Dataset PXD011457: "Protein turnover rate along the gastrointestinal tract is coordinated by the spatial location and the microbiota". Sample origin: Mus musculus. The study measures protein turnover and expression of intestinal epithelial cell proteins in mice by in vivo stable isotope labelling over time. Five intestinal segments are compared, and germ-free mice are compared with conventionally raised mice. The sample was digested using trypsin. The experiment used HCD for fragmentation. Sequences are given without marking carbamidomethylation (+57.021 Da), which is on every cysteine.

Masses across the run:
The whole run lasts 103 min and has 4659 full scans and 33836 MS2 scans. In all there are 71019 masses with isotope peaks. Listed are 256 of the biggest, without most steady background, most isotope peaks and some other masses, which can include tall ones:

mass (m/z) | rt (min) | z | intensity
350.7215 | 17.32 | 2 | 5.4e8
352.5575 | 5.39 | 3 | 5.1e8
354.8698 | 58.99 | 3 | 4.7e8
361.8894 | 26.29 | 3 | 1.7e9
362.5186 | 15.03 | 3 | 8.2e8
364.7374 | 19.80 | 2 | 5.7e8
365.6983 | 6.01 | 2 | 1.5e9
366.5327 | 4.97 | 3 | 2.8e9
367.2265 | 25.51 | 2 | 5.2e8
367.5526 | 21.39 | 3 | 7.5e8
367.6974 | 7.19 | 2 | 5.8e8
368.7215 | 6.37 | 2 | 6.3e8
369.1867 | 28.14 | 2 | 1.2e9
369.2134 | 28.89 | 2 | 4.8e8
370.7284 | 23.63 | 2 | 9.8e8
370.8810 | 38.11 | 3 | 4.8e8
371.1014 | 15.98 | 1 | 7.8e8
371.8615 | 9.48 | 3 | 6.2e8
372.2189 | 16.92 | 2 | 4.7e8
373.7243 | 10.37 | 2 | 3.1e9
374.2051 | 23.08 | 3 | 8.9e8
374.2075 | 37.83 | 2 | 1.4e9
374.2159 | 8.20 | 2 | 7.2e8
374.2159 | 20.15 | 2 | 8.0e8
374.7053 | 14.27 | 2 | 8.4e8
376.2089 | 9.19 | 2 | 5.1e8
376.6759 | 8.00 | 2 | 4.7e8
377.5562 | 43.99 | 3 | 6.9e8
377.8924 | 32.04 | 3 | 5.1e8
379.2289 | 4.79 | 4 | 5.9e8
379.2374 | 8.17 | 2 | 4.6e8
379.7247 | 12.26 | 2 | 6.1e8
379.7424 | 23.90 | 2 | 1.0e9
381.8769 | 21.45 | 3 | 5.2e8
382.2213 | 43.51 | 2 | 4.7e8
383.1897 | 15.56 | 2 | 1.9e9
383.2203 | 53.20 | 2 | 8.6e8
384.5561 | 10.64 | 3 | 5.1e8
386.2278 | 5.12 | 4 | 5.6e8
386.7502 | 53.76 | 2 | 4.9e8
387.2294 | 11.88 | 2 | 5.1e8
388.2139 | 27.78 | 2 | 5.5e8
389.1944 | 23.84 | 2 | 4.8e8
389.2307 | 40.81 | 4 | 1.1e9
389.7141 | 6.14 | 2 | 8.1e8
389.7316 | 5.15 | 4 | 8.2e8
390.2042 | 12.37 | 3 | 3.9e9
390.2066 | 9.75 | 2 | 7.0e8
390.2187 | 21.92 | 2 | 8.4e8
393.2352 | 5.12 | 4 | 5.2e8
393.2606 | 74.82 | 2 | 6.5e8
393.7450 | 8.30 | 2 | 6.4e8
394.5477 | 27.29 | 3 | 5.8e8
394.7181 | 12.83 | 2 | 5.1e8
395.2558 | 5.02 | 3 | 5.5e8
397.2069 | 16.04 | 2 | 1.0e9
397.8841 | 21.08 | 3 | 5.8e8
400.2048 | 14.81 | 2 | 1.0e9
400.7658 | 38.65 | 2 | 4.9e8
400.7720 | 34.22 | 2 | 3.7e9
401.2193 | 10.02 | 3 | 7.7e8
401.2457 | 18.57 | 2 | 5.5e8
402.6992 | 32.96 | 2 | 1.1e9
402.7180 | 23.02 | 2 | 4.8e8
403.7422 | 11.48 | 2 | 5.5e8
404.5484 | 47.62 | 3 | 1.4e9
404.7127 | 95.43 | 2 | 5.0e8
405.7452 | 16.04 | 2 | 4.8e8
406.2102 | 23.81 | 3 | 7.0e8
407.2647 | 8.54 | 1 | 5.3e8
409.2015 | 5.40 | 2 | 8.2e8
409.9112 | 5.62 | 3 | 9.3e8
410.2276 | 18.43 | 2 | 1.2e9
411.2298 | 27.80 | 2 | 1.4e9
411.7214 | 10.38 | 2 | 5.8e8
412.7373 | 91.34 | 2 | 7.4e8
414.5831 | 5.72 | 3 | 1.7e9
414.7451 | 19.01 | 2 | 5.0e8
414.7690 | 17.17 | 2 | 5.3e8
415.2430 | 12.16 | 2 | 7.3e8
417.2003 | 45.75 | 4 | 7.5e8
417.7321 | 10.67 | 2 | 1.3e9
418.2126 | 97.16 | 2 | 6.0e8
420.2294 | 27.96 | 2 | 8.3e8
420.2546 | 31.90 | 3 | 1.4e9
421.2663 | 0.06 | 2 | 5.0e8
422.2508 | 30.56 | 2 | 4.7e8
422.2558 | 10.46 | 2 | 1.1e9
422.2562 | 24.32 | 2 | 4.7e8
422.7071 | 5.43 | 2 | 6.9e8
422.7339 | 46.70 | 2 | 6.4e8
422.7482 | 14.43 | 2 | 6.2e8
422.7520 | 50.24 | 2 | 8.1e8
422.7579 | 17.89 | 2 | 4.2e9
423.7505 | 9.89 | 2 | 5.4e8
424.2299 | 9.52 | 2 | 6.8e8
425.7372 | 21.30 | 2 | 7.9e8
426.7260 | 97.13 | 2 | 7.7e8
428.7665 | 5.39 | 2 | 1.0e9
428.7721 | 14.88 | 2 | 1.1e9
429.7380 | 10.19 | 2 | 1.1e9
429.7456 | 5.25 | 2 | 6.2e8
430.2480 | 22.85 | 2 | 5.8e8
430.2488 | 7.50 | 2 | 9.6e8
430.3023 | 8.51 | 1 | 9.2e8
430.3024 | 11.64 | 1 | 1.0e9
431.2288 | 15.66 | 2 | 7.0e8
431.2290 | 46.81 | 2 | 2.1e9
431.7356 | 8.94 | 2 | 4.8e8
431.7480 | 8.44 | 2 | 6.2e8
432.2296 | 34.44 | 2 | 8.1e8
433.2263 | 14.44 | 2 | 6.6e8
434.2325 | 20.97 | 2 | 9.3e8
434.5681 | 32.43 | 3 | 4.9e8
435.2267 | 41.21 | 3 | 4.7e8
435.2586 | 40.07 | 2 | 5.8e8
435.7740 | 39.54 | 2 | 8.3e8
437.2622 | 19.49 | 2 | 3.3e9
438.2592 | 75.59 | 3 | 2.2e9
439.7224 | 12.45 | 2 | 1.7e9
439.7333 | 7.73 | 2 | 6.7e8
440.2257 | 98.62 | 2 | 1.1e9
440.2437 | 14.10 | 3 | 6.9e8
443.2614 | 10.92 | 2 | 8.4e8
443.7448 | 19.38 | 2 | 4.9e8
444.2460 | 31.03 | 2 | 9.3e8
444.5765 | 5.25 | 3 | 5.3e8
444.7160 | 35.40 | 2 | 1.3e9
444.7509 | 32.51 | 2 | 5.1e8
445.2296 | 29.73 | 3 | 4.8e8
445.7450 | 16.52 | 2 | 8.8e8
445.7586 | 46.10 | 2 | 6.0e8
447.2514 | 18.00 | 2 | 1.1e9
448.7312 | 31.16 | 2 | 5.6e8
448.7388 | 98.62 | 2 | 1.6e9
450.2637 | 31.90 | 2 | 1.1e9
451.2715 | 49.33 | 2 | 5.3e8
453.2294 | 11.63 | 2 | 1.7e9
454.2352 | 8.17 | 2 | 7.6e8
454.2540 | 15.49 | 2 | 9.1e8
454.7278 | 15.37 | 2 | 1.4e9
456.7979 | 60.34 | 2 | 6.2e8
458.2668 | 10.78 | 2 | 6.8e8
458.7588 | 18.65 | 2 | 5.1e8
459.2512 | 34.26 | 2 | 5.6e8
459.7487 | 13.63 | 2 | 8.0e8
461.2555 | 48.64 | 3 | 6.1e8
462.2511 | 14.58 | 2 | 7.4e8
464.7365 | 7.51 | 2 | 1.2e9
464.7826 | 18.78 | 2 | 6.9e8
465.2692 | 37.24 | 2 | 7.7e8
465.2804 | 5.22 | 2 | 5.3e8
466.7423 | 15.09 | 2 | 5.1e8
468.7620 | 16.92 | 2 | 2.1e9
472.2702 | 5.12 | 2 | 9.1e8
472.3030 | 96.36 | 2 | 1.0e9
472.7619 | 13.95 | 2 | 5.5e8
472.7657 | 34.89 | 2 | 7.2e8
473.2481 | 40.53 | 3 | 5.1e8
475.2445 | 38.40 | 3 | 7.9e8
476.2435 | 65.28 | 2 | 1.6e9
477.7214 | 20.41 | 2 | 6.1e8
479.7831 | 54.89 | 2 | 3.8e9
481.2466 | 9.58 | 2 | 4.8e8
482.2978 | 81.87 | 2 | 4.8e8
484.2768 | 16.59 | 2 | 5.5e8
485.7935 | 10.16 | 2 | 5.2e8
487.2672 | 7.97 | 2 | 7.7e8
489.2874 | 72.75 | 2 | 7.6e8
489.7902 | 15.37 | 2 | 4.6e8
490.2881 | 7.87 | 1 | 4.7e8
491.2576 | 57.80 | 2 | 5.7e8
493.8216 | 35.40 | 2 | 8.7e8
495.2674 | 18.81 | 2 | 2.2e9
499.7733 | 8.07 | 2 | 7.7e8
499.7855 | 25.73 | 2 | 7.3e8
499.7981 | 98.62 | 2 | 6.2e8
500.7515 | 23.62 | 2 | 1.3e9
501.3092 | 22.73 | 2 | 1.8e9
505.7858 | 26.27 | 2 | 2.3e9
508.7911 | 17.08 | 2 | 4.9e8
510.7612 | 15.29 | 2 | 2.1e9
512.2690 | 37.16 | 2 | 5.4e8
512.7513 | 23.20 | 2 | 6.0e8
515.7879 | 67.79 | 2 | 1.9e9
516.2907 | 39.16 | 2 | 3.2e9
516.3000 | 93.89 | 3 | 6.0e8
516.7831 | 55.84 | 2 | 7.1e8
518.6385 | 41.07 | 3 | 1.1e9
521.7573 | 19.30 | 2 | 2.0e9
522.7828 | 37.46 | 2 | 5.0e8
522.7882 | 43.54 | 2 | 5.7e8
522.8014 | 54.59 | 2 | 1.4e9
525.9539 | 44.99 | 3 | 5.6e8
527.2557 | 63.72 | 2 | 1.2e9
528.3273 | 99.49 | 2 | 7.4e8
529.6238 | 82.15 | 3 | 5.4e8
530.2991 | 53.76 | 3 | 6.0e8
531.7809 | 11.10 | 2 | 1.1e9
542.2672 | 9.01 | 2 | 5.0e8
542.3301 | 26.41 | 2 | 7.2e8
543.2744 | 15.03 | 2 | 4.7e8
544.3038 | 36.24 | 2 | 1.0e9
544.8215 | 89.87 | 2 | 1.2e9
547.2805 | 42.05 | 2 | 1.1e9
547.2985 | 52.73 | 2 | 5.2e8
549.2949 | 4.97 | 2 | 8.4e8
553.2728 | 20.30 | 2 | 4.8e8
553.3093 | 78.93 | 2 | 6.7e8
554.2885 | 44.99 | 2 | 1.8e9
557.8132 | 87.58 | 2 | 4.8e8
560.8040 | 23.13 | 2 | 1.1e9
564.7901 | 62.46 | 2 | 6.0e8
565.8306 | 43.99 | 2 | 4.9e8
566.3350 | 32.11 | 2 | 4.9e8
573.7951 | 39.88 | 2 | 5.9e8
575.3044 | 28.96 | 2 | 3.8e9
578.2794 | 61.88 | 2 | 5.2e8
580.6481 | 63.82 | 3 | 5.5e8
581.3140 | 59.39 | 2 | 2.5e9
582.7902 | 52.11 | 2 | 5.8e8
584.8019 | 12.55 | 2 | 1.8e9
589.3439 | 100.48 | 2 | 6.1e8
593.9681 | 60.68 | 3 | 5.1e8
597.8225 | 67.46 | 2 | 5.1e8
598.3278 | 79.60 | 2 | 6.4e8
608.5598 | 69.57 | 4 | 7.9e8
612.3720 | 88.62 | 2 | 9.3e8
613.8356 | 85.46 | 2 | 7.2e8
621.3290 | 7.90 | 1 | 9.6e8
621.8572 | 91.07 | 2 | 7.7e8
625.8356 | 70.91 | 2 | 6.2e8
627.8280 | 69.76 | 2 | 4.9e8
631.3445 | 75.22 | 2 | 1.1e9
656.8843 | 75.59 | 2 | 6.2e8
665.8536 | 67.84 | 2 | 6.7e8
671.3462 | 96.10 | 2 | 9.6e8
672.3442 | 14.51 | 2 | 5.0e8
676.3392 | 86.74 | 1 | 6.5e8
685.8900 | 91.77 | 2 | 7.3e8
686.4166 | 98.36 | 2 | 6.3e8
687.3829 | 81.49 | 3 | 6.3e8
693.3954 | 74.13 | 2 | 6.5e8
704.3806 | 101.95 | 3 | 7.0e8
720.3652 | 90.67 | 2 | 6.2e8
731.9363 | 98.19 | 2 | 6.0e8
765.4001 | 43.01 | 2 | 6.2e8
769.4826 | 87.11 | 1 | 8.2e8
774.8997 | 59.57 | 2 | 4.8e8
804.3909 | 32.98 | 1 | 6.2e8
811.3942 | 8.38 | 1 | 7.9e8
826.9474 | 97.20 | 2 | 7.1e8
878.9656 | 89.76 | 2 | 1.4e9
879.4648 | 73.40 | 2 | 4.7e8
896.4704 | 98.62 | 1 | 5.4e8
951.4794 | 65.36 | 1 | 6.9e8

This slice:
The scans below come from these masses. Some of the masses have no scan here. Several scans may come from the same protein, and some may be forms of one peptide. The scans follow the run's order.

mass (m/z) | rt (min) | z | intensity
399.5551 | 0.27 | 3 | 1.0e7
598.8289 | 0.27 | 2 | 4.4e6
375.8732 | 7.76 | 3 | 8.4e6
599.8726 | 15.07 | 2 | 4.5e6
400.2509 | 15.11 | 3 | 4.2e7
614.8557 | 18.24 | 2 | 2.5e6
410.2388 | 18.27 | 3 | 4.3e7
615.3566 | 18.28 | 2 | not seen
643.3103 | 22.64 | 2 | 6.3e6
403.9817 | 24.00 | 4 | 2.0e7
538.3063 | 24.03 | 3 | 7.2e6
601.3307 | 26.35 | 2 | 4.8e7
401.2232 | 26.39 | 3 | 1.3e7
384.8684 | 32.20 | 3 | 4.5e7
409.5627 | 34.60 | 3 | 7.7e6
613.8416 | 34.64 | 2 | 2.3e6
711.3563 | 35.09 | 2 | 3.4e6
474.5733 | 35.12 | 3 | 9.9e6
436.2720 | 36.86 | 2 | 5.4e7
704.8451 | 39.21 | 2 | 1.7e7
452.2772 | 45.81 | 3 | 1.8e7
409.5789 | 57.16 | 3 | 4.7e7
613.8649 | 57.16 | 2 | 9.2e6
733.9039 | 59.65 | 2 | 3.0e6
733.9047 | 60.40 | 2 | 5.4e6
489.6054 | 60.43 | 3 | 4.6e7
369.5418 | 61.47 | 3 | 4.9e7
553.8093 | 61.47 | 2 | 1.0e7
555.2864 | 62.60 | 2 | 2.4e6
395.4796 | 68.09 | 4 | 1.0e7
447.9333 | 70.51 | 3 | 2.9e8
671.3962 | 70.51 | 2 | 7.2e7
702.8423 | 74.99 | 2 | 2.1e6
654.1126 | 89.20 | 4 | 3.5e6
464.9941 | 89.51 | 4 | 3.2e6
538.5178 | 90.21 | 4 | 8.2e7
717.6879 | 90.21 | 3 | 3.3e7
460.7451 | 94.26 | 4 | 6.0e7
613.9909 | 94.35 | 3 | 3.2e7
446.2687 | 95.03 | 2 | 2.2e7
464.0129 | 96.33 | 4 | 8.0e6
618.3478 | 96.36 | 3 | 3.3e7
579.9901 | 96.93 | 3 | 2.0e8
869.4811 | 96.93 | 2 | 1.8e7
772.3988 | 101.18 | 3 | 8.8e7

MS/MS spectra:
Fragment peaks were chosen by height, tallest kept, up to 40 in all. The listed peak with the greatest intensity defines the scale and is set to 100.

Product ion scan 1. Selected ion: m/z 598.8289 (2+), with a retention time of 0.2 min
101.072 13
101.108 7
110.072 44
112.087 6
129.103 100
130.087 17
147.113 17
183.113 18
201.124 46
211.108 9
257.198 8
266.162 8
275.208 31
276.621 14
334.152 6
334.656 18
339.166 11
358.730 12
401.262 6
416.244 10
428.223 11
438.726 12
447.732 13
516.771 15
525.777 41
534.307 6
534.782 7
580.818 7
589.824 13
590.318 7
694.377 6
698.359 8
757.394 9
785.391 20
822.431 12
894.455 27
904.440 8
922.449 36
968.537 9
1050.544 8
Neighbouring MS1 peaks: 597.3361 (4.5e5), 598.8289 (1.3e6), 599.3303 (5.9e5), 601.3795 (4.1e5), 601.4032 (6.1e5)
Ranking:
1. EVQARNSHKK (99%)
Peak identities: 101.072: imm Q; 101.108: imm K; 110.072: imm H; 112.087: imm R-NH3; 129.103: y1-H2O; 130.087: y1-NH3; 147.113: y1; 201.124: a2; 211.108: b2-H2O; 257.198: y2-H2O; 266.162: int HK; 275.208: y2; 339.166: b3-H2O; 516.771: b9-H2O++; 525.777: b9++; 534.307: y9++; 589.824: precursor-H2O++; 590.318: precursor-NH3++; 698.359: b6; 757.394: a7; 785.391: b7; 894.455: a8; 904.440: b8-H2O; 922.449: b8; 968.537: y8; 1050.544: b9

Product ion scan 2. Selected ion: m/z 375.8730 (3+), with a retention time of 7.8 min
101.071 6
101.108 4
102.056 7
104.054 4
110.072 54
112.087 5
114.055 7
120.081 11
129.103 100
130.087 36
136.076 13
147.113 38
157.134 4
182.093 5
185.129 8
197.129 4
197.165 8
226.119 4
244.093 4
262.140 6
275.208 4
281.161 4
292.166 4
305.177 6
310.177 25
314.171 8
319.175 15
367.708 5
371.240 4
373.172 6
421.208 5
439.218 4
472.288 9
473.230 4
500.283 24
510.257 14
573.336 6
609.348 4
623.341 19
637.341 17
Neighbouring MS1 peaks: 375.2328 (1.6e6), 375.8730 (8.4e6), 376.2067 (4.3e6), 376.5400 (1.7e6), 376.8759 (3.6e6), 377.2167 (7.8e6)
Ranking:
1. RLTEHVQDK (99%)
Peak identities: 101.071: imm Q; 101.108: imm K; 102.056: imm E; 110.072: imm H; 112.087: imm R-NH3; 129.103: y1-H2O; 130.087: y1-NH3; 147.113: y1; 262.140: y2; 319.175: b5++; 371.240: b3; 373.172: y3-NH3; 472.288: a4; 500.283: b4; 609.348: a5; 637.341: b5

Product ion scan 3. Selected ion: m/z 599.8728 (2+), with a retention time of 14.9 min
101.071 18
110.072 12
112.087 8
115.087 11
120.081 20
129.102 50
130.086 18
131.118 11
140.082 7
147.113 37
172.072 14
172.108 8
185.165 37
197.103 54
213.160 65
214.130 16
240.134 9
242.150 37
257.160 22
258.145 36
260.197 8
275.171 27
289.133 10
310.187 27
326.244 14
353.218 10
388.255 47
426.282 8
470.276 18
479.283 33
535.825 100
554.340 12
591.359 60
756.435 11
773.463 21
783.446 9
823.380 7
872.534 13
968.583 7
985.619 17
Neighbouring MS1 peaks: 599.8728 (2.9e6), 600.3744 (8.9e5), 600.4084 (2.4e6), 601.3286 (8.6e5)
Ranking:
1. GRLVQTQRLK (99%)
Peak identities: 101.071: imm Q; 112.087: imm R-NH3; 129.102: y1-H2O; 130.086: y1-NH3; 147.113: y1; 197.103: b2-NH3; 214.130: b2; 260.197: y2; 310.187: b3-NH3; 426.282: b4; 470.276: b8++; 554.340: b5; 591.359: precursor-NH3++; 756.435: y6-NH3; 773.463: y6; 783.446: b7; 872.534: y7; 968.583: y8-NH3; 985.619: y8

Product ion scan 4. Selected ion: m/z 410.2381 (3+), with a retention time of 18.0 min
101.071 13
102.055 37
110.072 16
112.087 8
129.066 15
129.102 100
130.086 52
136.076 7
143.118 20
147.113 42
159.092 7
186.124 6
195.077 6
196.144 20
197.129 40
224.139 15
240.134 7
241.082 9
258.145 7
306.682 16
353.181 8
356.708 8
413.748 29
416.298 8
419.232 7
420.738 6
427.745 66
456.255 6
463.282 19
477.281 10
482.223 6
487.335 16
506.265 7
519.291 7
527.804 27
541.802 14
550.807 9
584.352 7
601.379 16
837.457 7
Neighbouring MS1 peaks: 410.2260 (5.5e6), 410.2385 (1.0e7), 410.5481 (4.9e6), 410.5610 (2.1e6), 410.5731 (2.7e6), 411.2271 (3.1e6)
Ranking:
1. RAVERLEVEK (99%)
Peak identities: 102.055: imm E; 112.087: imm R-NH3; 129.102: y1-H2O; 130.086: y1-NH3; 147.113: y1; 258.145: y2-H2O; 306.682: b5++; 419.232: b7-NH3++; 427.745: b7++; 456.255: b4; 477.281: b8++; 527.804: y9-H2O++; 541.802: b9++; 837.457: b7-NH3

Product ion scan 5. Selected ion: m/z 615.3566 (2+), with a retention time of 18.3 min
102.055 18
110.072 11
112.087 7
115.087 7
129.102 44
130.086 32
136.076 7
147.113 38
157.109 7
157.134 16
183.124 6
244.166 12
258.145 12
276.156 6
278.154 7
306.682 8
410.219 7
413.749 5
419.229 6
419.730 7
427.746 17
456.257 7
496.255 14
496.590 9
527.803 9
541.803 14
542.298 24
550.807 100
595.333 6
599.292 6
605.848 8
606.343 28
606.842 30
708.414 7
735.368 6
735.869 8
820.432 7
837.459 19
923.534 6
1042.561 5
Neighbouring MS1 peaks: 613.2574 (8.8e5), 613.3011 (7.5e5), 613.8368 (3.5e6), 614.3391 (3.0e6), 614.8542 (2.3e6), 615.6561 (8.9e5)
Ranking:
1. RAVERLEVEK picked at isotope +1 (99%)
Peak identities: 102.055: imm E; 112.087: imm R-NH3; 129.102: y1-H2O; 130.086: y1-NH3; 147.113: y1; 258.145: y2-H2O; 276.156: y2; 306.682: b5++; 419.229: b7-NH3++; 419.730: b7-NH3++ iso1; 427.746: b7++; 456.257: b4; 527.803: y9-H2O++; 541.803: b9++; 595.333: b5-NH3; 605.848: precursor-H2O++; 606.343: precursor-NH3++; 606.842: precursor-NH3++ iso1; 708.414: b6-NH3; 837.459: b7-NH3

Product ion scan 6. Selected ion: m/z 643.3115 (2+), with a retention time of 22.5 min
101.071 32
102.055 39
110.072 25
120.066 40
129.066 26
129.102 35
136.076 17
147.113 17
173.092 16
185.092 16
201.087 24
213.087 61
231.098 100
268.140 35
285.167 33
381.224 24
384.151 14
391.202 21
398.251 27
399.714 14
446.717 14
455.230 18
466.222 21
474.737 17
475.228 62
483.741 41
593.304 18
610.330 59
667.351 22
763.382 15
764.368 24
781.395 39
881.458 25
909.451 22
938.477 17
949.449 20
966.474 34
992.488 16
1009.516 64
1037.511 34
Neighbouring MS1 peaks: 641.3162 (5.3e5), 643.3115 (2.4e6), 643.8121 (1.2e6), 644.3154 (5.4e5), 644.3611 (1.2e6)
Ranking:
1. QRLPDGNQGAET (99%)
Peak identities: 101.071: a1; 102.055: y1-H2O; 120.066: y1; 129.066: int GA; 173.092: int AE-CO; 185.092: int PD-CO; 201.087: int AE; 213.087: int PD; 231.098: y2-H2O; 268.140: b2-NH3; 285.167: b2; 381.224: b3-NH3; 384.151: int PDGN; 391.202: b7++; 398.251: b3; 446.717: b8-NH3++; 455.230: b8++; 474.737: b9-H2O++; 475.228: b9-NH3++; 483.741: b9++; 593.304: b5-NH3; 610.330: b5; 667.351: b6; 763.382: b7-H2O; 764.368: b7-NH3; 781.395: b7; 881.458: a8; 909.451: b8; 938.477: a9; 949.449: b9-NH3; 966.474: b9; 1009.516: a10; 1037.511: b10

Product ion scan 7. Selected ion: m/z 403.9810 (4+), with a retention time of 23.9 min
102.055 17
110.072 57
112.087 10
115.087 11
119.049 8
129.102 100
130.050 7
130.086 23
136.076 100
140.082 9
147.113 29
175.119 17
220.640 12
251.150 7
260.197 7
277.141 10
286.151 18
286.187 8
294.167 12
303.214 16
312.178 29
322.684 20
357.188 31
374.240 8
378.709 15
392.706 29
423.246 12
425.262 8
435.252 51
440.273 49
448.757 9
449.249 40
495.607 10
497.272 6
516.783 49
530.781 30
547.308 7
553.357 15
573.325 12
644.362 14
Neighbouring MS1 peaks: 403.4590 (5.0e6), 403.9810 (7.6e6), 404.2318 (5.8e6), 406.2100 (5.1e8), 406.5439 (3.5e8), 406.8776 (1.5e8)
Ranking:
1. (ac)-SRPSSRAIYLHRK (99%)
Peak identities: 102.055: a1; 110.072: imm H; 112.087: imm R-NH3; 129.102: y1-H2O; 130.050: b1; 130.086: y1-NH3; 136.076: imm Y; 147.113: y1; 220.640: y3++; 251.150: int LH; 286.151: b2; 286.187: y2-NH3; 294.167: int HR; 303.214: y2; 357.188: b6++; 392.706: b7++; 423.246: y3-NH3; 440.273: y3; 449.249: b8++; 530.781: b9++; 553.357: y4

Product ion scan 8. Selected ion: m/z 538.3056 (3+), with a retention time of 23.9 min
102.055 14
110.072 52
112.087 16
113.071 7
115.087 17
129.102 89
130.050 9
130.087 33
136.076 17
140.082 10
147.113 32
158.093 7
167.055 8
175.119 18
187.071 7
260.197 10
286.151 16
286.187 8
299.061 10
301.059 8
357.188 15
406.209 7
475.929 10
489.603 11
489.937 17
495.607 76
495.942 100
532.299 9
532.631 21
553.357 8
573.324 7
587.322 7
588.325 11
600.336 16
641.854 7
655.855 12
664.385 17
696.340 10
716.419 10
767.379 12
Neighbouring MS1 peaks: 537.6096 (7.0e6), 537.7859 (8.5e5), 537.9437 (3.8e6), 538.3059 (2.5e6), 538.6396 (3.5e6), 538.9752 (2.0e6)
The same neutral mass as scan 7, in a different charge state and at about the same time. The peaks in common include scan 7's b1, b2, b6++, y1 and y4.
Ranking:
1. (ac)-SRPSSRAIYLHRK (99%)
Peak identities: 102.055: a1; 110.072: imm H; 112.087: imm R-NH3; 129.102: y1-H2O; 130.050: b1; 130.087: y1-NH3; 136.076: imm Y; 147.113: y1; 286.151: b2; 286.187: y2-NH3; 357.188: b6++; 532.299: precursor-H2O+++; 532.631: precursor-NH3+++; 553.357: y4; 587.322: b10++; 655.855: b11++; 664.385: y11++; 696.340: b6-NH3; 716.419: y5; 767.379: b7-NH3

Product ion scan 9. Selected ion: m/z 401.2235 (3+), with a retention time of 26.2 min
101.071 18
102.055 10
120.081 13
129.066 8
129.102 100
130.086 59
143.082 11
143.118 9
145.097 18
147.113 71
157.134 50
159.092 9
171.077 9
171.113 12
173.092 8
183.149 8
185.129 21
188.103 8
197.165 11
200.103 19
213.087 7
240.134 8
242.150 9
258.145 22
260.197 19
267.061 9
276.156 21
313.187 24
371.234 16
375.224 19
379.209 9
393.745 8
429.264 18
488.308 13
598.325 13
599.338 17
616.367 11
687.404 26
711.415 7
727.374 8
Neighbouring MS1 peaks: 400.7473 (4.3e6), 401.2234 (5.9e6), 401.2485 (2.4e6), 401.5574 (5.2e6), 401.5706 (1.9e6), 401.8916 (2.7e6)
Ranking:
1. NTEAARDAILK (90%)
Peak identities: 102.055: imm E; 129.102: y1-H2O; 130.086: y1-NH3; 147.113: y1; 188.103: a2; 260.197: y2; 393.745: y7++; 429.264: y8++

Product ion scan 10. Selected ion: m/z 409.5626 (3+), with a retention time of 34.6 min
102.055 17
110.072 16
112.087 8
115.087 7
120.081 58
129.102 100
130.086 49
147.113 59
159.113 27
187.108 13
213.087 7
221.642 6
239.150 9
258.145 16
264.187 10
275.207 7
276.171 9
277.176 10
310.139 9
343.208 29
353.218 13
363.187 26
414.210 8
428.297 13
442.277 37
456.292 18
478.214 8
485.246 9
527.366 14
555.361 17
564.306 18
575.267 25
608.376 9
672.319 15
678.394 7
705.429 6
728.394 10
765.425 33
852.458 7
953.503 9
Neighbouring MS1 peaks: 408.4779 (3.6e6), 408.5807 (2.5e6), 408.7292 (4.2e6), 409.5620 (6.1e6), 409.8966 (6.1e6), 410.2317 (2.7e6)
Ranking:
1. VSVRIPPDSEK (99%)
Peak identities: 102.055: imm E; 112.087: imm R-NH3; 129.102: y1-H2O; 130.086: y1-NH3; 147.113: y1; 159.113: a2; 187.108: b2; 213.087: int PD; 221.642: b4++; 258.145: y2-H2O; 310.139: int PPD; 343.208: int SVR; 363.187: y3; 442.277: b4; 456.292: int SVRI; 478.214: y4; 527.366: a5; 555.361: b5; 564.306: y10++; 575.267: y5; 672.319: y6

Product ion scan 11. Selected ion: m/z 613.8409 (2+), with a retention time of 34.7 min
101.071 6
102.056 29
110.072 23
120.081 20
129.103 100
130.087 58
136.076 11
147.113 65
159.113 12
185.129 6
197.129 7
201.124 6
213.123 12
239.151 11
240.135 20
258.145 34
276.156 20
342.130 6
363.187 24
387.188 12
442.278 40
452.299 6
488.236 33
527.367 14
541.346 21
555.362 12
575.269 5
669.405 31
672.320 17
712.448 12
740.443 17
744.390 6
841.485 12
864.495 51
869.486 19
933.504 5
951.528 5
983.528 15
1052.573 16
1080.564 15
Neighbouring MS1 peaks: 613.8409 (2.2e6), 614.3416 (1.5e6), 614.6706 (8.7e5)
The same neutral mass as scan 10, in a different charge state and at about the same time. Shared peaks include scan 10's b4, b5, y1, y3, y5 and y6.
Ranking:
1. VSVRIPPDSEK (99%)
Peak identities: 102.056: imm E; 129.103: y1-H2O; 130.087: y1-NH3; 147.113: y1; 159.113: a2; 258.145: y2-H2O; 276.156: y2; 363.187: y3; 442.278: b4; 527.367: a5; 555.362: b5; 575.269: y5; 672.320: y6; 864.495: b8; 951.528: b9; 1052.573: a10; 1080.564: b10

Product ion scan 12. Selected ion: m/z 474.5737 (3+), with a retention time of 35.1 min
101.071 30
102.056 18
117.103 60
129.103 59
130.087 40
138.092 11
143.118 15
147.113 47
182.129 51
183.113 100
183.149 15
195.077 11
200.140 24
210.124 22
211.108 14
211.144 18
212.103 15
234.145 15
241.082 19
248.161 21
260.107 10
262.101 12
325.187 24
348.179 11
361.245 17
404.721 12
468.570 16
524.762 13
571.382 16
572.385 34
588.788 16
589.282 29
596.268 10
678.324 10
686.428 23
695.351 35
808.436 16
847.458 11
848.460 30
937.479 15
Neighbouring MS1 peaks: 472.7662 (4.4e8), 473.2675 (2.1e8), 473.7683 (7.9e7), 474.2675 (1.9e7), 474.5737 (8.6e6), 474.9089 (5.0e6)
Ranking:
1. QVQEEISRMSSK (90%)
Peak identities: 101.071: a1; 102.056: imm E; 129.103: y1-H2O; 130.087: y1-NH3; 147.113: y1; 200.140: a2; 210.124: b2-H2O; 211.108: b2-NH3; 234.145: y2; 348.179: y6++; 404.721: y7++; 468.570: precursor-H2O+++; 524.762: y9-H2O++; 588.788: y10-H2O++; 589.282: y10-NH3++; 596.268: b5-H2O; 678.324: y6-NH3; 695.351: y6; 808.436: y7; 937.479: y8

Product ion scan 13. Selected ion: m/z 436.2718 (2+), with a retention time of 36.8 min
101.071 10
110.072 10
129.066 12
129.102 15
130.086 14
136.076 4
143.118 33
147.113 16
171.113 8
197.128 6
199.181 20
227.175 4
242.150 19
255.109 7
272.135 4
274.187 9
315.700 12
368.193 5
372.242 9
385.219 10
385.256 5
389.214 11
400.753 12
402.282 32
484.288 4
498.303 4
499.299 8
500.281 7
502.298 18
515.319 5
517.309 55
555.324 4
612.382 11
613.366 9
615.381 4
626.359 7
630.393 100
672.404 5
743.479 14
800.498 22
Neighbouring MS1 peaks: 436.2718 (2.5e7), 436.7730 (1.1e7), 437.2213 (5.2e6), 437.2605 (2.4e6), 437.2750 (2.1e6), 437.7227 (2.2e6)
Ranking:
1. AGLLDRVK (99%)
Peak identities: 101.071: a2; 129.066: b2; 129.102: y1-H2O; 130.086: y1-NH3; 143.118: int GL-CO; 147.113: y1; 171.113: int GL; 199.181: int LL-CO; 227.175: int LL; 242.150: b3; 272.135: int DR; 315.700: y5++; 372.242: y6++; 385.219: int LDR; 385.256: y3-NH3; 400.753: y7++; 402.282: y3; 484.288: int LDRV; 498.303: int LLDR; 499.299: y4-H2O; 500.281: y4-NH3; 517.309: y4; 612.382: y5-H2O; 613.366: y5-NH3; 626.359: b6; 630.393: y5; 743.479: y6; 800.498: y7

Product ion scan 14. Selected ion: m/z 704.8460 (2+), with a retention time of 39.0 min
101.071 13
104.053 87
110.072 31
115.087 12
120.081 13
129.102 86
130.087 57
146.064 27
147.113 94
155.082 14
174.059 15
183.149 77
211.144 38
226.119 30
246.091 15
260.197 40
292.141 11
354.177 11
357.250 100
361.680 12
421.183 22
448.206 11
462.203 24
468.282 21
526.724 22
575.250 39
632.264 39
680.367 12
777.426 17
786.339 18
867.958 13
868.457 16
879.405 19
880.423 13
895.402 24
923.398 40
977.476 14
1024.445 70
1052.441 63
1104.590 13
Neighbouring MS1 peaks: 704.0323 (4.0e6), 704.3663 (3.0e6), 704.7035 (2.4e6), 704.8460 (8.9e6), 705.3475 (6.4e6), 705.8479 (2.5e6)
Ranking:
1. (ac)-MMNGRPGHEPLK (99%)
Peak identities: 104.053: imm M; 110.072: imm H; 129.102: y1-H2O; 130.087: y1-NH3; 146.064: a1; 147.113: y1; 155.082: int PG; 174.059: b1; 183.149: int PL-CO; 211.144: int PL; 246.091: int MN; 260.197: y2; 292.141: int PGH; 357.250: y3; 421.183: int PGHE; 462.203: b8++; 468.282: y4-H2O; 526.724: b9++; 575.250: b10++; 632.264: b5; 680.367: y6; 777.426: y7; 786.339: b7; 895.402: a8; 923.398: b8; 1024.445: a9; 1052.441: b9; 1104.590: y10

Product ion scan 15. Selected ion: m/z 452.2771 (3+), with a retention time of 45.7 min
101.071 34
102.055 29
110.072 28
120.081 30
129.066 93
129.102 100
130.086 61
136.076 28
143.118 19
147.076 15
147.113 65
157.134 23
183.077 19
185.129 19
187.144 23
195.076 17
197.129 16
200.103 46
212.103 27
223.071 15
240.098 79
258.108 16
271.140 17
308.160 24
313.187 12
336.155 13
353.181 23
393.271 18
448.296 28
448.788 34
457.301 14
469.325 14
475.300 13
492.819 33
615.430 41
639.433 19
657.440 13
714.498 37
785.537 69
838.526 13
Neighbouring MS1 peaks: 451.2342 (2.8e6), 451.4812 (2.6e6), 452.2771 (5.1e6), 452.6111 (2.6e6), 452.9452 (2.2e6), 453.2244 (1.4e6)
Ranking:
1. EQLAQAVARIKK (99%)
Peak identities: 101.071: imm Q; 102.055: a1; 129.102: y1-H2O; 130.086: y1-NH3; 147.113: y1; 157.134: int LA-CO; 185.129: int LA; 200.103: int AQ; 240.098: b2-H2O; 258.108: b2; 271.140: int AQA; 313.187: int QLA; 353.181: b3-H2O; 393.271: y7++; 448.788: y8-NH3++; 457.301: y8++; 469.325: int ARIK; 492.819: y9++; 615.430: y5; 714.498: y6; 785.537: y7

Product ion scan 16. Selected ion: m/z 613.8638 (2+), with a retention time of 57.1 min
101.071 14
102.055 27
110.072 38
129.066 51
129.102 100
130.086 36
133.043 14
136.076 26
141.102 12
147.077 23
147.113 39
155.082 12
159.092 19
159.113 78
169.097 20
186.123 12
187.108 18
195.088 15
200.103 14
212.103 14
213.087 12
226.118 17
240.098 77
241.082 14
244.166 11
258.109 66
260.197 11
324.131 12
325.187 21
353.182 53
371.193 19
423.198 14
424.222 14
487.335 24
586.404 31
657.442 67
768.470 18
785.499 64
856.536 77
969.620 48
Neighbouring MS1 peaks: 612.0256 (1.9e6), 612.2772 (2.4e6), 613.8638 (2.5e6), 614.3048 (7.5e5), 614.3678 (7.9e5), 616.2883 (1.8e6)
Compared with scan 15, this peptide measures about 128.10 Da lighter. Recurring here: that scan's b2 and y1. Moved by the same mass: scan 15's y5 to 487.335 (y4 here), y6 to 586.404 (y5 here), y7 to 657.442 (y6 here).
Ranking:
1. EQLAQAVARIK (99%)
Peak identities: 101.071: imm Q; 102.055: a1; 129.102: y1-H2O; 130.086: y1-NH3; 147.113: y1; 200.103: int AQ; 240.098: b2-H2O; 241.082: b2-NH3; 258.109: b2; 260.197: y2; 353.182: b3-H2O; 371.193: b3; 424.222: b4-H2O; 487.335: y4; 586.404: y5; 657.442: y6; 768.470: y7-NH3; 785.499: y7; 856.536: y8; 969.620: y9

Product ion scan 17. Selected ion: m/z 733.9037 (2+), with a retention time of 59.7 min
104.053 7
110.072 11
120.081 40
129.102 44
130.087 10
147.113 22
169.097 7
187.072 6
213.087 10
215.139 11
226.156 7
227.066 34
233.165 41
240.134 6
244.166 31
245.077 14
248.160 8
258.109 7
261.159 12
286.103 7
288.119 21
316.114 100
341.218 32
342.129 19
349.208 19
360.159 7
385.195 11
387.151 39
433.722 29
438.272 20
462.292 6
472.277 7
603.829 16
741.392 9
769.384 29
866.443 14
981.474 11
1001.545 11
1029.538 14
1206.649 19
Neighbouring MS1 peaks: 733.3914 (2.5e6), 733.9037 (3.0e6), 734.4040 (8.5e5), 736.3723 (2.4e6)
Ranking:
1. FLPDEARSLPPPK (90%)
Peak identities: 120.081: imm F; 129.102: y1-H2O; 130.087: y1-NH3; 147.113: y1; 226.156: y2-H2O; 233.165: a2; 244.166: y2; 261.159: b2; 316.114: int DEA; 341.218: y3; 342.129: int PDE; 438.272: y4; 603.829: y11++; 1001.545: a9; 1029.538: b9; 1206.649: y11

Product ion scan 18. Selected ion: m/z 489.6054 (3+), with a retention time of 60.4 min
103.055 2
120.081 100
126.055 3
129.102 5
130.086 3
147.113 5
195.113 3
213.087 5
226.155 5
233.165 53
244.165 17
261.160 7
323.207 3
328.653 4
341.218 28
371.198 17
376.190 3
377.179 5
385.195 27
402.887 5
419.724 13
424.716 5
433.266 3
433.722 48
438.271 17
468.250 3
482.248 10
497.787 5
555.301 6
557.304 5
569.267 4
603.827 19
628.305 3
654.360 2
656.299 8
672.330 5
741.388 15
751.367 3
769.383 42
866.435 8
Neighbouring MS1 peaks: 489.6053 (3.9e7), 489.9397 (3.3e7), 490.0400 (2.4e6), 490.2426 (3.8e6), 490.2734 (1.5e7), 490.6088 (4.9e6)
The same neutral mass as scan 17, at another charge. The peaks in common include scan 17's b2, y1, y2, y3, y4 and y11++.
Ranking:
1. FLPDEARSLPPPK (99%)
Peak identities: 120.081: imm F; 129.102: y1-H2O; 130.086: y1-NH3; 147.113: y1; 195.113: int PP; 213.087: int PD; 226.155: y2-H2O; 233.165: a2; 244.165: y2; 261.160: b2; 323.207: y3-H2O; 341.218: y3; 402.887: y11+++; 433.266: y8++; 438.271: y4; 497.787: y9++; 555.301: y10++; 569.267: int PDEAR; 603.827: y11++; 656.299: int PDEARS

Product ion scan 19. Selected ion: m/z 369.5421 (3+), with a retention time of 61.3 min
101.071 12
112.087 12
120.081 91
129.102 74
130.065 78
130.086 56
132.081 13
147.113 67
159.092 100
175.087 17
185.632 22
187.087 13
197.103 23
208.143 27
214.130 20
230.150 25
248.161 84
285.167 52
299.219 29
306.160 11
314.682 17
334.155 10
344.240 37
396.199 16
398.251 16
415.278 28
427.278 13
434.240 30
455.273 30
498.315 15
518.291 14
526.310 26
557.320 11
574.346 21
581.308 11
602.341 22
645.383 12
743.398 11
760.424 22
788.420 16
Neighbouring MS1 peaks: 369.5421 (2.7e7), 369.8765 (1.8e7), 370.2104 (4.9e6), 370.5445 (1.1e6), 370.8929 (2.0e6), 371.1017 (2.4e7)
Ranking:
1. AGRLQFWTK (99%)
Peak identities: 101.071: a2; 112.087: imm R-NH3; 120.081: imm F; 129.102: y1-H2O; 130.086: y1-NH3; 147.113: y1; 159.092: imm W; 214.130: int GR; 230.150: y2-H2O; 248.161: y2; 285.167: b3; 306.160: int FW-CO; 334.155: int FW; 398.251: b4; 434.240: y3; 455.273: int GRLQ; 498.315: a5; 518.291: y8++; 526.310: b5; 581.308: y4

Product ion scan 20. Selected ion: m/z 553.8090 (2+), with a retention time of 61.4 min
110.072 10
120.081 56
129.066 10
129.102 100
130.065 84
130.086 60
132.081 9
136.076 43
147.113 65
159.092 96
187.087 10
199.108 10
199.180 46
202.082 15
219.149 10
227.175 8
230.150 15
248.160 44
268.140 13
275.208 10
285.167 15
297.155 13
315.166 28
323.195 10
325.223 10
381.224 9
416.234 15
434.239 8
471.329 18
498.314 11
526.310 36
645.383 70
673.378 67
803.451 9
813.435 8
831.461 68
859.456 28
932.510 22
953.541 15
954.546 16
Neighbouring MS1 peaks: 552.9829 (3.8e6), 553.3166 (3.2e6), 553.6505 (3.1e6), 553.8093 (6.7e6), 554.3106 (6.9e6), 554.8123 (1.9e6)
The same neutral mass as scan 19, at another charge and at about the same time. Recurring here: scan 19's b3, b5, y1, y2 and y3.
Ranking:
1. AGRLQFWTK (99%)
Peak identities: 120.081: imm F; 129.066: b2; 129.102: y1-H2O; 130.086: y1-NH3; 147.113: y1; 159.092: imm W; 230.150: y2-H2O; 248.160: y2; 268.140: b3-NH3; 285.167: b3; 381.224: b4-NH3; 416.234: y3-H2O; 434.239: y3; 498.314: a5; 526.310: b5; 645.383: a6; 673.378: b6; 831.461: a7; 859.456: b7

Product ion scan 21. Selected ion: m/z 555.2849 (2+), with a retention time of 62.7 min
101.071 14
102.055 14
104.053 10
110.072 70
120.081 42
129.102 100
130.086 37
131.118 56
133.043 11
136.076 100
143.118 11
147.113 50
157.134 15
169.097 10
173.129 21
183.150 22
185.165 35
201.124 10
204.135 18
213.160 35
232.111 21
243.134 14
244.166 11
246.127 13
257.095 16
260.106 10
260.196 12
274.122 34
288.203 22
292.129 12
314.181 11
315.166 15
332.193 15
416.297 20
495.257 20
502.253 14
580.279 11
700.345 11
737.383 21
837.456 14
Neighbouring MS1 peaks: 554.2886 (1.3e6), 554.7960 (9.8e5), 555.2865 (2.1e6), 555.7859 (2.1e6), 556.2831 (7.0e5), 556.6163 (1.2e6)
Ranking:
1. LCVLEYQGK (99%)
Peak identities: 101.071: imm Q; 102.055: imm E; 129.102: y1-H2O; 130.086: y1-NH3; 133.043: imm C(cam); 136.076: imm Y; 147.113: y1; 204.135: y2; 246.127: a2; 274.122: b2; 314.181: y3-H2O; 315.166: y3-NH3; 332.193: y3; 495.257: y4; 737.383: y6

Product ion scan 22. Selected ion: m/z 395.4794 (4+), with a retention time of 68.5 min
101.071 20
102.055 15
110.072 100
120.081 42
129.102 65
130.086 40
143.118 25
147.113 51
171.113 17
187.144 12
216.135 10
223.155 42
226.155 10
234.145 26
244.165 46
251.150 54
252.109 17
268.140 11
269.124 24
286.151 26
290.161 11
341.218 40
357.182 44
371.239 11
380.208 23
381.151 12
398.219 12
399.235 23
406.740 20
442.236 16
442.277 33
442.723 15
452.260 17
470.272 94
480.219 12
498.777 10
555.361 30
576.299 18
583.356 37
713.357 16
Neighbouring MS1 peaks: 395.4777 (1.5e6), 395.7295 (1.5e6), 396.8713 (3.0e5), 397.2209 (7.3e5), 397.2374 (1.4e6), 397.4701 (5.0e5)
Ranking:
1. ERLAILGIHNEVSK (99%)
Peak identities: 102.055: a1; 110.072: imm H; 129.102: y1-H2O; 130.086: y1-NH3; 143.118: int LG-CO; 147.113: y1; 171.113: int LG; 216.135: y2-H2O; 223.155: int IH-CO; 234.145: y2; 251.150: int IH; 252.109: int HN; 268.140: b2-H2O; 269.124: b2-NH3; 286.151: b2; 357.182: y6++; 371.239: a3; 381.151: int HNE; 399.235: b3; 442.236: y8++; 442.277: a4; 452.260: b4-H2O; 470.272: b4; 480.219: int HNEV; 498.777: y9++; 555.361: a5; 576.299: y5; 583.356: b5; 713.357: y6

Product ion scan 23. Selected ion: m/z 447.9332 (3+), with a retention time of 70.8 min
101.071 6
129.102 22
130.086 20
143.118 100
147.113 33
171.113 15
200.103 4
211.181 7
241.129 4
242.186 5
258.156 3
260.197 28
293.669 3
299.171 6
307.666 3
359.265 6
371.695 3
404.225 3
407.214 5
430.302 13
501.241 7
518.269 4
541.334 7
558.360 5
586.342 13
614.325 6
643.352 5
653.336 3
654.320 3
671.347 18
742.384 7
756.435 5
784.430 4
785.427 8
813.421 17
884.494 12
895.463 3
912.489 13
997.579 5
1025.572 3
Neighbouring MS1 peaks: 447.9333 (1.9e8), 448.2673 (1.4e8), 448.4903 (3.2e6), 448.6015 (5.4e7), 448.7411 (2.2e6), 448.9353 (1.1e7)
Ranking:
1. GITRENLQAVLK (99%)
Peak identities: 101.071: imm Q; 129.102: y1-H2O; 130.086: y1-NH3; 143.118: a2; 147.113: y1; 171.113: b2; 200.103: int QA; 242.186: y2-H2O; 258.156: int TR; 260.197: y2; 299.171: int QAV; 359.265: y3; 430.302: y4; 501.241: int TREN; 541.334: y5-NH3; 558.360: y5; 586.342: y10++; 643.352: a6; 653.336: b6-H2O; 654.320: b6-NH3; 671.347: b6; 756.435: a7; 784.430: b7; 884.494: a8; 895.463: b8-NH3; 912.489: b8

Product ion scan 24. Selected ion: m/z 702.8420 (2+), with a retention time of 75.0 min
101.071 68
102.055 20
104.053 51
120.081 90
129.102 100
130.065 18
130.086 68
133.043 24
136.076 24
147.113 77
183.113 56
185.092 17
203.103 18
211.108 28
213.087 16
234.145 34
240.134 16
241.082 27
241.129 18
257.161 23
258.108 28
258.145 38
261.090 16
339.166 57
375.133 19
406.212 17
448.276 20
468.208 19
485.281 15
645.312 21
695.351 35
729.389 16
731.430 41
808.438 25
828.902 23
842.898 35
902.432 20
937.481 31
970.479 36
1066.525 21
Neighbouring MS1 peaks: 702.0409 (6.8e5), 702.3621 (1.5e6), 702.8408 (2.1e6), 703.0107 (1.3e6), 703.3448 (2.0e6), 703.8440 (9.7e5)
Relative to scan 12, the neutral mass is about 17.03 Da lighter. The peaks in common include scan 12's y1, y2, y6, y7 and y8.
Ranking:
1. (pyro)-QVQEEISRMSSK (99%)
Peak identities: 101.071: imm Q; 102.055: imm E; 104.053: imm M; 129.102: y1-H2O; 130.086: y1-NH3; 147.113: y1; 183.113: a2; 211.108: b2; 234.145: y2; 339.166: b3; 468.208: b4; 695.351: y6; 808.438: y7; 937.481: y8; 1066.525: y9

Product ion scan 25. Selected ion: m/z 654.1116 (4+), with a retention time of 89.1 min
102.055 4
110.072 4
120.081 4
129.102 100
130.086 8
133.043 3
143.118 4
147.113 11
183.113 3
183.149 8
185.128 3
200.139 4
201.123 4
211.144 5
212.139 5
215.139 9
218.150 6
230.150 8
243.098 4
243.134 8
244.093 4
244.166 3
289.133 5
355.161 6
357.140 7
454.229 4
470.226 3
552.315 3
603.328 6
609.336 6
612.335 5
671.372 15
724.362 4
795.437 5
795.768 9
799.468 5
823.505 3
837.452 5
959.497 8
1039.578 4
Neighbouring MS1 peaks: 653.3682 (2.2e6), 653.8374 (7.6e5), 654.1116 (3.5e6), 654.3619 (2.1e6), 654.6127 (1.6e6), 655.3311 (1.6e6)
Ranking:
1. TKPLETRLISETTAICKPEQVAK (90%)
Peak identities: 102.055: imm E; 129.102: y1-H2O; 130.086: y1-NH3; 133.043: imm C(cam); 147.113: y1; 200.139: y2-H2O; 201.123: y2-NH3; 212.139: b2-H2O; 218.150: y2; 230.150: b2; 355.161: int PEQ; 454.229: int PEQV; 552.315: b15+++; 671.372: y6; 795.437: y21+++; 795.768: y21+++ iso1; 799.468: y7; 959.497: y8

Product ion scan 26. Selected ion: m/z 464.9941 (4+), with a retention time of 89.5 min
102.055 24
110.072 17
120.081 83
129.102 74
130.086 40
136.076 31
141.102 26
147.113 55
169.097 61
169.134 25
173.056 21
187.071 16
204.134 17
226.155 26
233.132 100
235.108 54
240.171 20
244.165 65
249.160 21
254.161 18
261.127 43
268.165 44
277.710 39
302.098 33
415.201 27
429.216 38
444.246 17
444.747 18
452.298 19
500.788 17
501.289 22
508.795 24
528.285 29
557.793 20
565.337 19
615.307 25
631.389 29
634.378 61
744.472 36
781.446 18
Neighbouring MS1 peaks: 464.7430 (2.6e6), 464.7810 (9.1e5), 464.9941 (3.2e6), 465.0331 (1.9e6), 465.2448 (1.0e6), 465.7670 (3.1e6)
Ranking:
1. M(ox)IPAVVDGEFFPRHPK picked at isotope +1 (99%)
Peak identities: 102.055: imm E; 110.072: imm H; 120.081: imm F; 129.102: y1-H2O; 130.086: y1-NH3; 141.102: int PA-CO; 147.113: y1; 169.097: int PA; 173.056: int DG; 187.071: int GE; 226.155: y2-H2O; 233.132: a2; 244.165: y2; 254.161: int PR; 261.127: b2; 268.165: int PAV; 302.098: int DGE; 429.216: b4; 528.285: b5; 557.793: y9++; 615.307: y10++; 634.378: y5; 781.446: y6

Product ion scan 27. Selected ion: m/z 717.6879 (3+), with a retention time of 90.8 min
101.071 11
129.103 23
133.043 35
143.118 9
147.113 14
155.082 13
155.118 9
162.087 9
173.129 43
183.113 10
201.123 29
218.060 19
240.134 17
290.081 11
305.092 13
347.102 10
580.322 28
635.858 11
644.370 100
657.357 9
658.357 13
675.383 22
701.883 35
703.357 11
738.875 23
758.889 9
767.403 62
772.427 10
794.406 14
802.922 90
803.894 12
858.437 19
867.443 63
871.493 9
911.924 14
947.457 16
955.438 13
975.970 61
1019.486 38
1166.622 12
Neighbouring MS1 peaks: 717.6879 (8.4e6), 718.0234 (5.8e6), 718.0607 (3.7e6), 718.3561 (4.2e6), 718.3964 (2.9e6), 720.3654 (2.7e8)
Ranking:
1. LSGCEAMDSQALVRCLRGK (99%)
Peak identities: 101.071: imm Q; 129.103: y1-H2O; 133.043: imm C(cam); 147.113: y1; 173.129: a2; 183.113: b2-H2O; 201.123: b2; 218.060: int GC; 240.134: b3-H2O; 290.081: int CE; 305.092: int SGC; 347.102: int GCE; 635.858: y11-NH3++; 644.370: y11++; 701.883: y12++; 758.889: y13-NH3++; 767.403: y13++; 772.427: y6-NH3; 794.406: y14-NH3++; 802.922: y14++; 858.437: y15-H2O++; 867.443: y15++; 871.493: y7-NH3; 947.457: y16++; 975.970: y17++; 1019.486: y18++

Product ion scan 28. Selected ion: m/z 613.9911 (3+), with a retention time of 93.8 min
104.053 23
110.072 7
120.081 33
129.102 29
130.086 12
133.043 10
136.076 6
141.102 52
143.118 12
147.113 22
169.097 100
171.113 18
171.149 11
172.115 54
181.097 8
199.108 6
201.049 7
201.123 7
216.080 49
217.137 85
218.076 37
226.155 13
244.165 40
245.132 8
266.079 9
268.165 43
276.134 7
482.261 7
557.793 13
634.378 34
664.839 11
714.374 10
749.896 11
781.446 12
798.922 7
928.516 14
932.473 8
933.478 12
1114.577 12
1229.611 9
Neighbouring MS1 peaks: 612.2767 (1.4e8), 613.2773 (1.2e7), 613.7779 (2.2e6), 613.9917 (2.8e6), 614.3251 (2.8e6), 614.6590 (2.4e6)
Ranking:
1. MIPAVVDGEFFPRHPK (99%)
Peak identities: 104.053: imm M; 110.072: imm H; 120.081: imm F; 129.102: y1-H2O; 130.086: y1-NH3; 141.102: int PA-CO; 143.118: int AV-CO; 147.113: y1; 169.097: int PA; 171.113: int AV; 217.137: a2; 226.155: y2-H2O; 244.165: y2; 245.132: b2; 268.165: int PAV; 482.261: int PAVVD; 557.793: y9++; 634.378: y5; 664.839: y11++; 714.374: y12++; 749.896: y13++; 781.446: y6; 928.516: y7; 1114.577: y9; 1229.611: y10

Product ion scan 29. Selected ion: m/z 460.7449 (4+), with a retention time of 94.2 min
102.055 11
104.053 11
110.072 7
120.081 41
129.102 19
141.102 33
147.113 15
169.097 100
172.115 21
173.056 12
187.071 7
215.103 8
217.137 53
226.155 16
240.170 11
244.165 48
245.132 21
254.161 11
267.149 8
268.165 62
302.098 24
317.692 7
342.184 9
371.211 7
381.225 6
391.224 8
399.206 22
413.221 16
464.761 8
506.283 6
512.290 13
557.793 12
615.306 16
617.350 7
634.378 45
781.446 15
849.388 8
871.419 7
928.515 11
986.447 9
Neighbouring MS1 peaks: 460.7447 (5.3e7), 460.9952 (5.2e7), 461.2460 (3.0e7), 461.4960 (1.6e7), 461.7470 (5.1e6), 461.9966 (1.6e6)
Same neutral mass as scan 28, in a different charge state and at about the same time. The peaks in common include scan 28's b2, y1, y2, y5, y6, y7 and y9++.
Ranking:
1. MIPAVVDGEFFPRHPK (99%)
Peak identities: 102.055: imm E; 104.053: imm M; 110.072: imm H; 120.081: imm F; 129.102: y1-H2O; 141.102: int PA-CO; 147.113: y1; 169.097: int PA; 173.056: int DG; 187.071: int GE; 215.103: int VD; 217.137: a2; 226.155: y2-H2O; 244.165: y2; 245.132: b2; 254.161: int PR; 268.165: int PAV; 302.098: int DGE; 317.692: y5++; 342.184: b3; 381.225: y3; 391.224: y6++; 413.221: b4; 464.761: y7++; 512.290: b5; 557.793: y9++; 615.306: y10++; 617.350: y5-NH3; 634.378: y5; 781.446: y6; 928.515: y7

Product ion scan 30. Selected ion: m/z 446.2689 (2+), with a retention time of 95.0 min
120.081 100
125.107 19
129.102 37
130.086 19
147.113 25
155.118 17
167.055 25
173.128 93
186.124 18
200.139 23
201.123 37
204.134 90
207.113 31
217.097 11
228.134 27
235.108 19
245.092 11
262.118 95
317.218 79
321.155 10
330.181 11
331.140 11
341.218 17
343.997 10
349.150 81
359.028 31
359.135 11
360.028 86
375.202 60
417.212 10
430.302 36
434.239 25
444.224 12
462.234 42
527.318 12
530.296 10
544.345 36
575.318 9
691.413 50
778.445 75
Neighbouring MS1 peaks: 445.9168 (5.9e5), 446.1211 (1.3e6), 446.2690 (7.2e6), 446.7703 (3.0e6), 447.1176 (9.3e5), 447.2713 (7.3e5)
Ranking:
1. LSFNLLGK (99%)
Peak identities: 120.081: imm F; 129.102: y1-H2O; 130.086: y1-NH3; 147.113: y1; 173.128: a2; 186.124: y2-H2O; 200.139: int NL-CO; 201.123: b2; 204.134: y2; 207.113: int SF-CO; 217.097: int SF-H2O; 228.134: int NL; 235.108: int SF; 262.118: int FN; 317.218: y3; 330.181: b3-H2O; 331.140: int SFN-H2O; 341.218: int NLL; 349.150: int SFN; 375.202: int FNL; 430.302: y4; 434.239: a4; 444.224: b4-H2O; 462.234: b4; 527.318: y5-NH3; 544.345: y5; 575.318: b5; 691.413: y6; 778.445: y7

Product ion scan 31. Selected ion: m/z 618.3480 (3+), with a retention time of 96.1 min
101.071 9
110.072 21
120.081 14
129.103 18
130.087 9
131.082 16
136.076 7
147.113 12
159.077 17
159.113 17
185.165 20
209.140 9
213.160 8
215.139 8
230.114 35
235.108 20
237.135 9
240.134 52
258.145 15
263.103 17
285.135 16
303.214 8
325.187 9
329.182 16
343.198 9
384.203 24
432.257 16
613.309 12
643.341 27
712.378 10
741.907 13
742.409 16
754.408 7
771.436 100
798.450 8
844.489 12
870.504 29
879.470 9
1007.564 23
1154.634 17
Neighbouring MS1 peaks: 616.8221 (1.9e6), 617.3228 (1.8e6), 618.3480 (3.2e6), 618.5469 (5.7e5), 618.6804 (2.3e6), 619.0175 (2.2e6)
Ranking:
1. ASVITQVFHVPLEERK (99%)
Peak identities: 101.071: imm Q; 110.072: imm H; 120.081: imm F; 129.103: y1-H2O; 130.087: y1-NH3; 131.082: a2; 147.113: y1; 159.077: b2; 185.165: int VI-CO; 209.140: int HV-CO; 213.160: int VI; 215.139: int IT; 230.114: int TQ; 237.135: int HV; 240.134: b3-H2O; 258.145: b3; 285.135: int FH; 303.214: y2; 325.187: int ITQ-H2O; 329.182: y5-NH3++; 343.198: int ITQ; 384.203: int VFH; 432.257: y3; 741.907: y12++; 742.409: y12++ iso1; 754.408: y6-NH3; 771.436: y6; 798.450: y13++; 870.504: y7; 1007.564: y8; 1154.634: y9

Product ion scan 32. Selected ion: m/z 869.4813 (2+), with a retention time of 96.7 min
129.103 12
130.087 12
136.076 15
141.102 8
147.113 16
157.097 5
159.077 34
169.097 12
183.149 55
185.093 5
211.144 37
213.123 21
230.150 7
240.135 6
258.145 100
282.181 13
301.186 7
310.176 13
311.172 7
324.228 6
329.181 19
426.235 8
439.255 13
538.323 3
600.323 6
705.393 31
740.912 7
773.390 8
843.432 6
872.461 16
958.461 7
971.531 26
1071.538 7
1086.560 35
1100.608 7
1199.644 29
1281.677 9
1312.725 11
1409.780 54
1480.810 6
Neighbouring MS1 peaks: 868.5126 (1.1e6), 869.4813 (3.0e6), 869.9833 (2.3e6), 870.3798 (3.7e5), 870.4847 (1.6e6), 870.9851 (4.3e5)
Ranking:
1. TGVAPIIDVVRSGYYK (99%)
Peak identities: 129.103: y1-H2O; 130.087: y1-NH3; 136.076: imm Y; 141.102: int AP-CO; 147.113: y1; 157.097: int GV; 159.077: b2; 169.097: int AP; 183.149: int PI-CO; 211.144: int PI; 230.150: a3; 240.135: b3-H2O; 258.145: b3; 282.181: int API; 301.186: a4; 310.176: y2; 311.172: b4-H2O; 324.228: int PII; 329.181: b4; 426.235: b5; 439.255: int PIID; 538.323: int PIIDV; 600.323: y10++; 705.393: y12++; 740.912: y13++; 773.390: y6; 872.461: y7; 971.531: y8; 1086.560: y9; 1199.644: y10; 1312.725: y11; 1409.780: y12; 1480.810: y13

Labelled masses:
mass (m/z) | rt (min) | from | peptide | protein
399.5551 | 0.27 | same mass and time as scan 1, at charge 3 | EVQARNSHKK | Eps8l3
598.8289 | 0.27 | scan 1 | EVQARNSHKK | Eps8l3
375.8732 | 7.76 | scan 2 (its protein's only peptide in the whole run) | RLTEHVQDK | Gpat4 (rests on one peptide)
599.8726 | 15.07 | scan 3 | GRLVQTQRLK | Atp6v1e1 (or a close relative)
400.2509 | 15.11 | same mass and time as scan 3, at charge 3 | GRLVQTQRLK | Atp6v1e1 (or a close relative)
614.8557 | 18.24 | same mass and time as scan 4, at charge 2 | RAVERLEVEK | Hdlbp
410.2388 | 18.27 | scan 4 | RAVERLEVEK | Hdlbp
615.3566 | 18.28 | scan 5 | RAVERLEVEK picked at isotope +1 | Hdlbp
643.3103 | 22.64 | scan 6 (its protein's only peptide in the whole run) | QRLPDGNQGAET | Pdxdc1 (rests on one peptide)
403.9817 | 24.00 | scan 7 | (ac)-SRPSSRAIYLHRK | Eps8l3
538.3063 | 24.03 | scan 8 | (ac)-SRPSSRAIYLHRK | Eps8l3
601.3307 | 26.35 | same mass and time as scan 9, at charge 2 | NTEAARDAILK | Hdlbp
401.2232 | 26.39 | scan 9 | NTEAARDAILK | Hdlbp
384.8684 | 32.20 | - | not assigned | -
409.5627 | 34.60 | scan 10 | VSVRIPPDSEK | Hdlbp
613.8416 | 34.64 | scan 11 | VSVRIPPDSEK | Hdlbp
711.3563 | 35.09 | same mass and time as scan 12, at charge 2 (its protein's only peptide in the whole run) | QVQEEISRMSSK | Nup58 (rests on one peptide)
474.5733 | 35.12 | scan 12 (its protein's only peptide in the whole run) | QVQEEISRMSSK | Nup58 (rests on one peptide)
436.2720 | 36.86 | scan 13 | AGLLDRVK | Hdlbp
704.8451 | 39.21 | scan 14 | (ac)-MMNGRPGHEPLK | Ndufc2
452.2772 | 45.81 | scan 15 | EQLAQAVARIKK | Hdlbp
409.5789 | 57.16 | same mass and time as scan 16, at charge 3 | EQLAQAVARIK | Hdlbp
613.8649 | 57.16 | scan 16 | EQLAQAVARIK | Hdlbp
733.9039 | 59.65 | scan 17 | FLPDEARSLPPPK | Ndufc2
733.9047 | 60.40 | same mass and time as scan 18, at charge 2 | FLPDEARSLPPPK | Ndufc2
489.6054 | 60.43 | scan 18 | FLPDEARSLPPPK | Ndufc2
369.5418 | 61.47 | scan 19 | AGRLQFWTK | Ces2c
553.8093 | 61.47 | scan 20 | AGRLQFWTK | Ces2c
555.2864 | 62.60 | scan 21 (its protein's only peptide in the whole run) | LCVLEYQGK | Pik3ca (rests on one peptide)
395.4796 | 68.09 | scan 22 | ERLAILGIHNEVSK | Actn1
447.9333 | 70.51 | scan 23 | GITRENLQAVLK | Ces2c
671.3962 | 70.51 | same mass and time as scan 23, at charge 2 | GITRENLQAVLK | Ces2c
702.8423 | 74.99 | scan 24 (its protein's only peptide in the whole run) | (pyro)-QVQEEISRMSSK | Nup58 (rests on one peptide)
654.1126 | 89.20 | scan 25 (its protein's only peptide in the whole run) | TKPLETRLISETTAICKPEQVAK | Kdsr (rests on one peptide)
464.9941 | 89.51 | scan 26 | M(ox)IPAVVDGEFFPRHPK picked at isotope +1 | Ces2c
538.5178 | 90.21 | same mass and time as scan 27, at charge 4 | LSGCEAMDSQALVRCLRGK | Ces2c
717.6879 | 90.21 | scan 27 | LSGCEAMDSQALVRCLRGK | Ces2c
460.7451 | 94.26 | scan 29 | MIPAVVDGEFFPRHPK | Ces2c
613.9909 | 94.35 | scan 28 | MIPAVVDGEFFPRHPK | Ces2c
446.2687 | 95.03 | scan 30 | LSFNLLGK | Eps8l3
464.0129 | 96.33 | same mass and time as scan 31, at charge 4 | ASVITQVFHVPLEERK | Hdlbp
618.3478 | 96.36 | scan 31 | ASVITQVFHVPLEERK | Hdlbp
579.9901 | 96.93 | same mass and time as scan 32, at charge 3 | TGVAPIIDVVRSGYYK | Rpl27a
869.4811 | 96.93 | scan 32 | TGVAPIIDVVRSGYYK | Rpl27a
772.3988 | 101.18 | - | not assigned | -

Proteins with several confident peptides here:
- Scans 1, 7, 8 and 30: 3 peptides of Epidermal growth factor receptor kinase substrate 8-like protein 3 (Eps8l3, Q91WL0). These scans cover residues 2-14, 265-274 and 302-309 of its 600 residues.
- Scans 4, 5, 9, 10, 11, 13, 15, 16 and 31: 7 peptides of Vigilin (Hdlbp, Q8VDJ3). These scans cover residues 73-88, 222-231, 275-286, 467-477, 1032-1039 and 1109-1119 of its 1268 residues.
- Scans 14, 17 and 18: 2 peptides of NADH dehydrogenase [ubiquinone] 1 subunit C2 (Ndufc2, Q9CQ54). These scans cover residues 1-25 of its 120 residues.
- Scans 19, 20, 23, 26, 27, 28 and 29: 4 peptides of Acylcarnitine hydrolase (Ces2c, Q91WG0). These scans cover residues 279-297, 311-326, 364-375 and 534-542 of its 561 residues.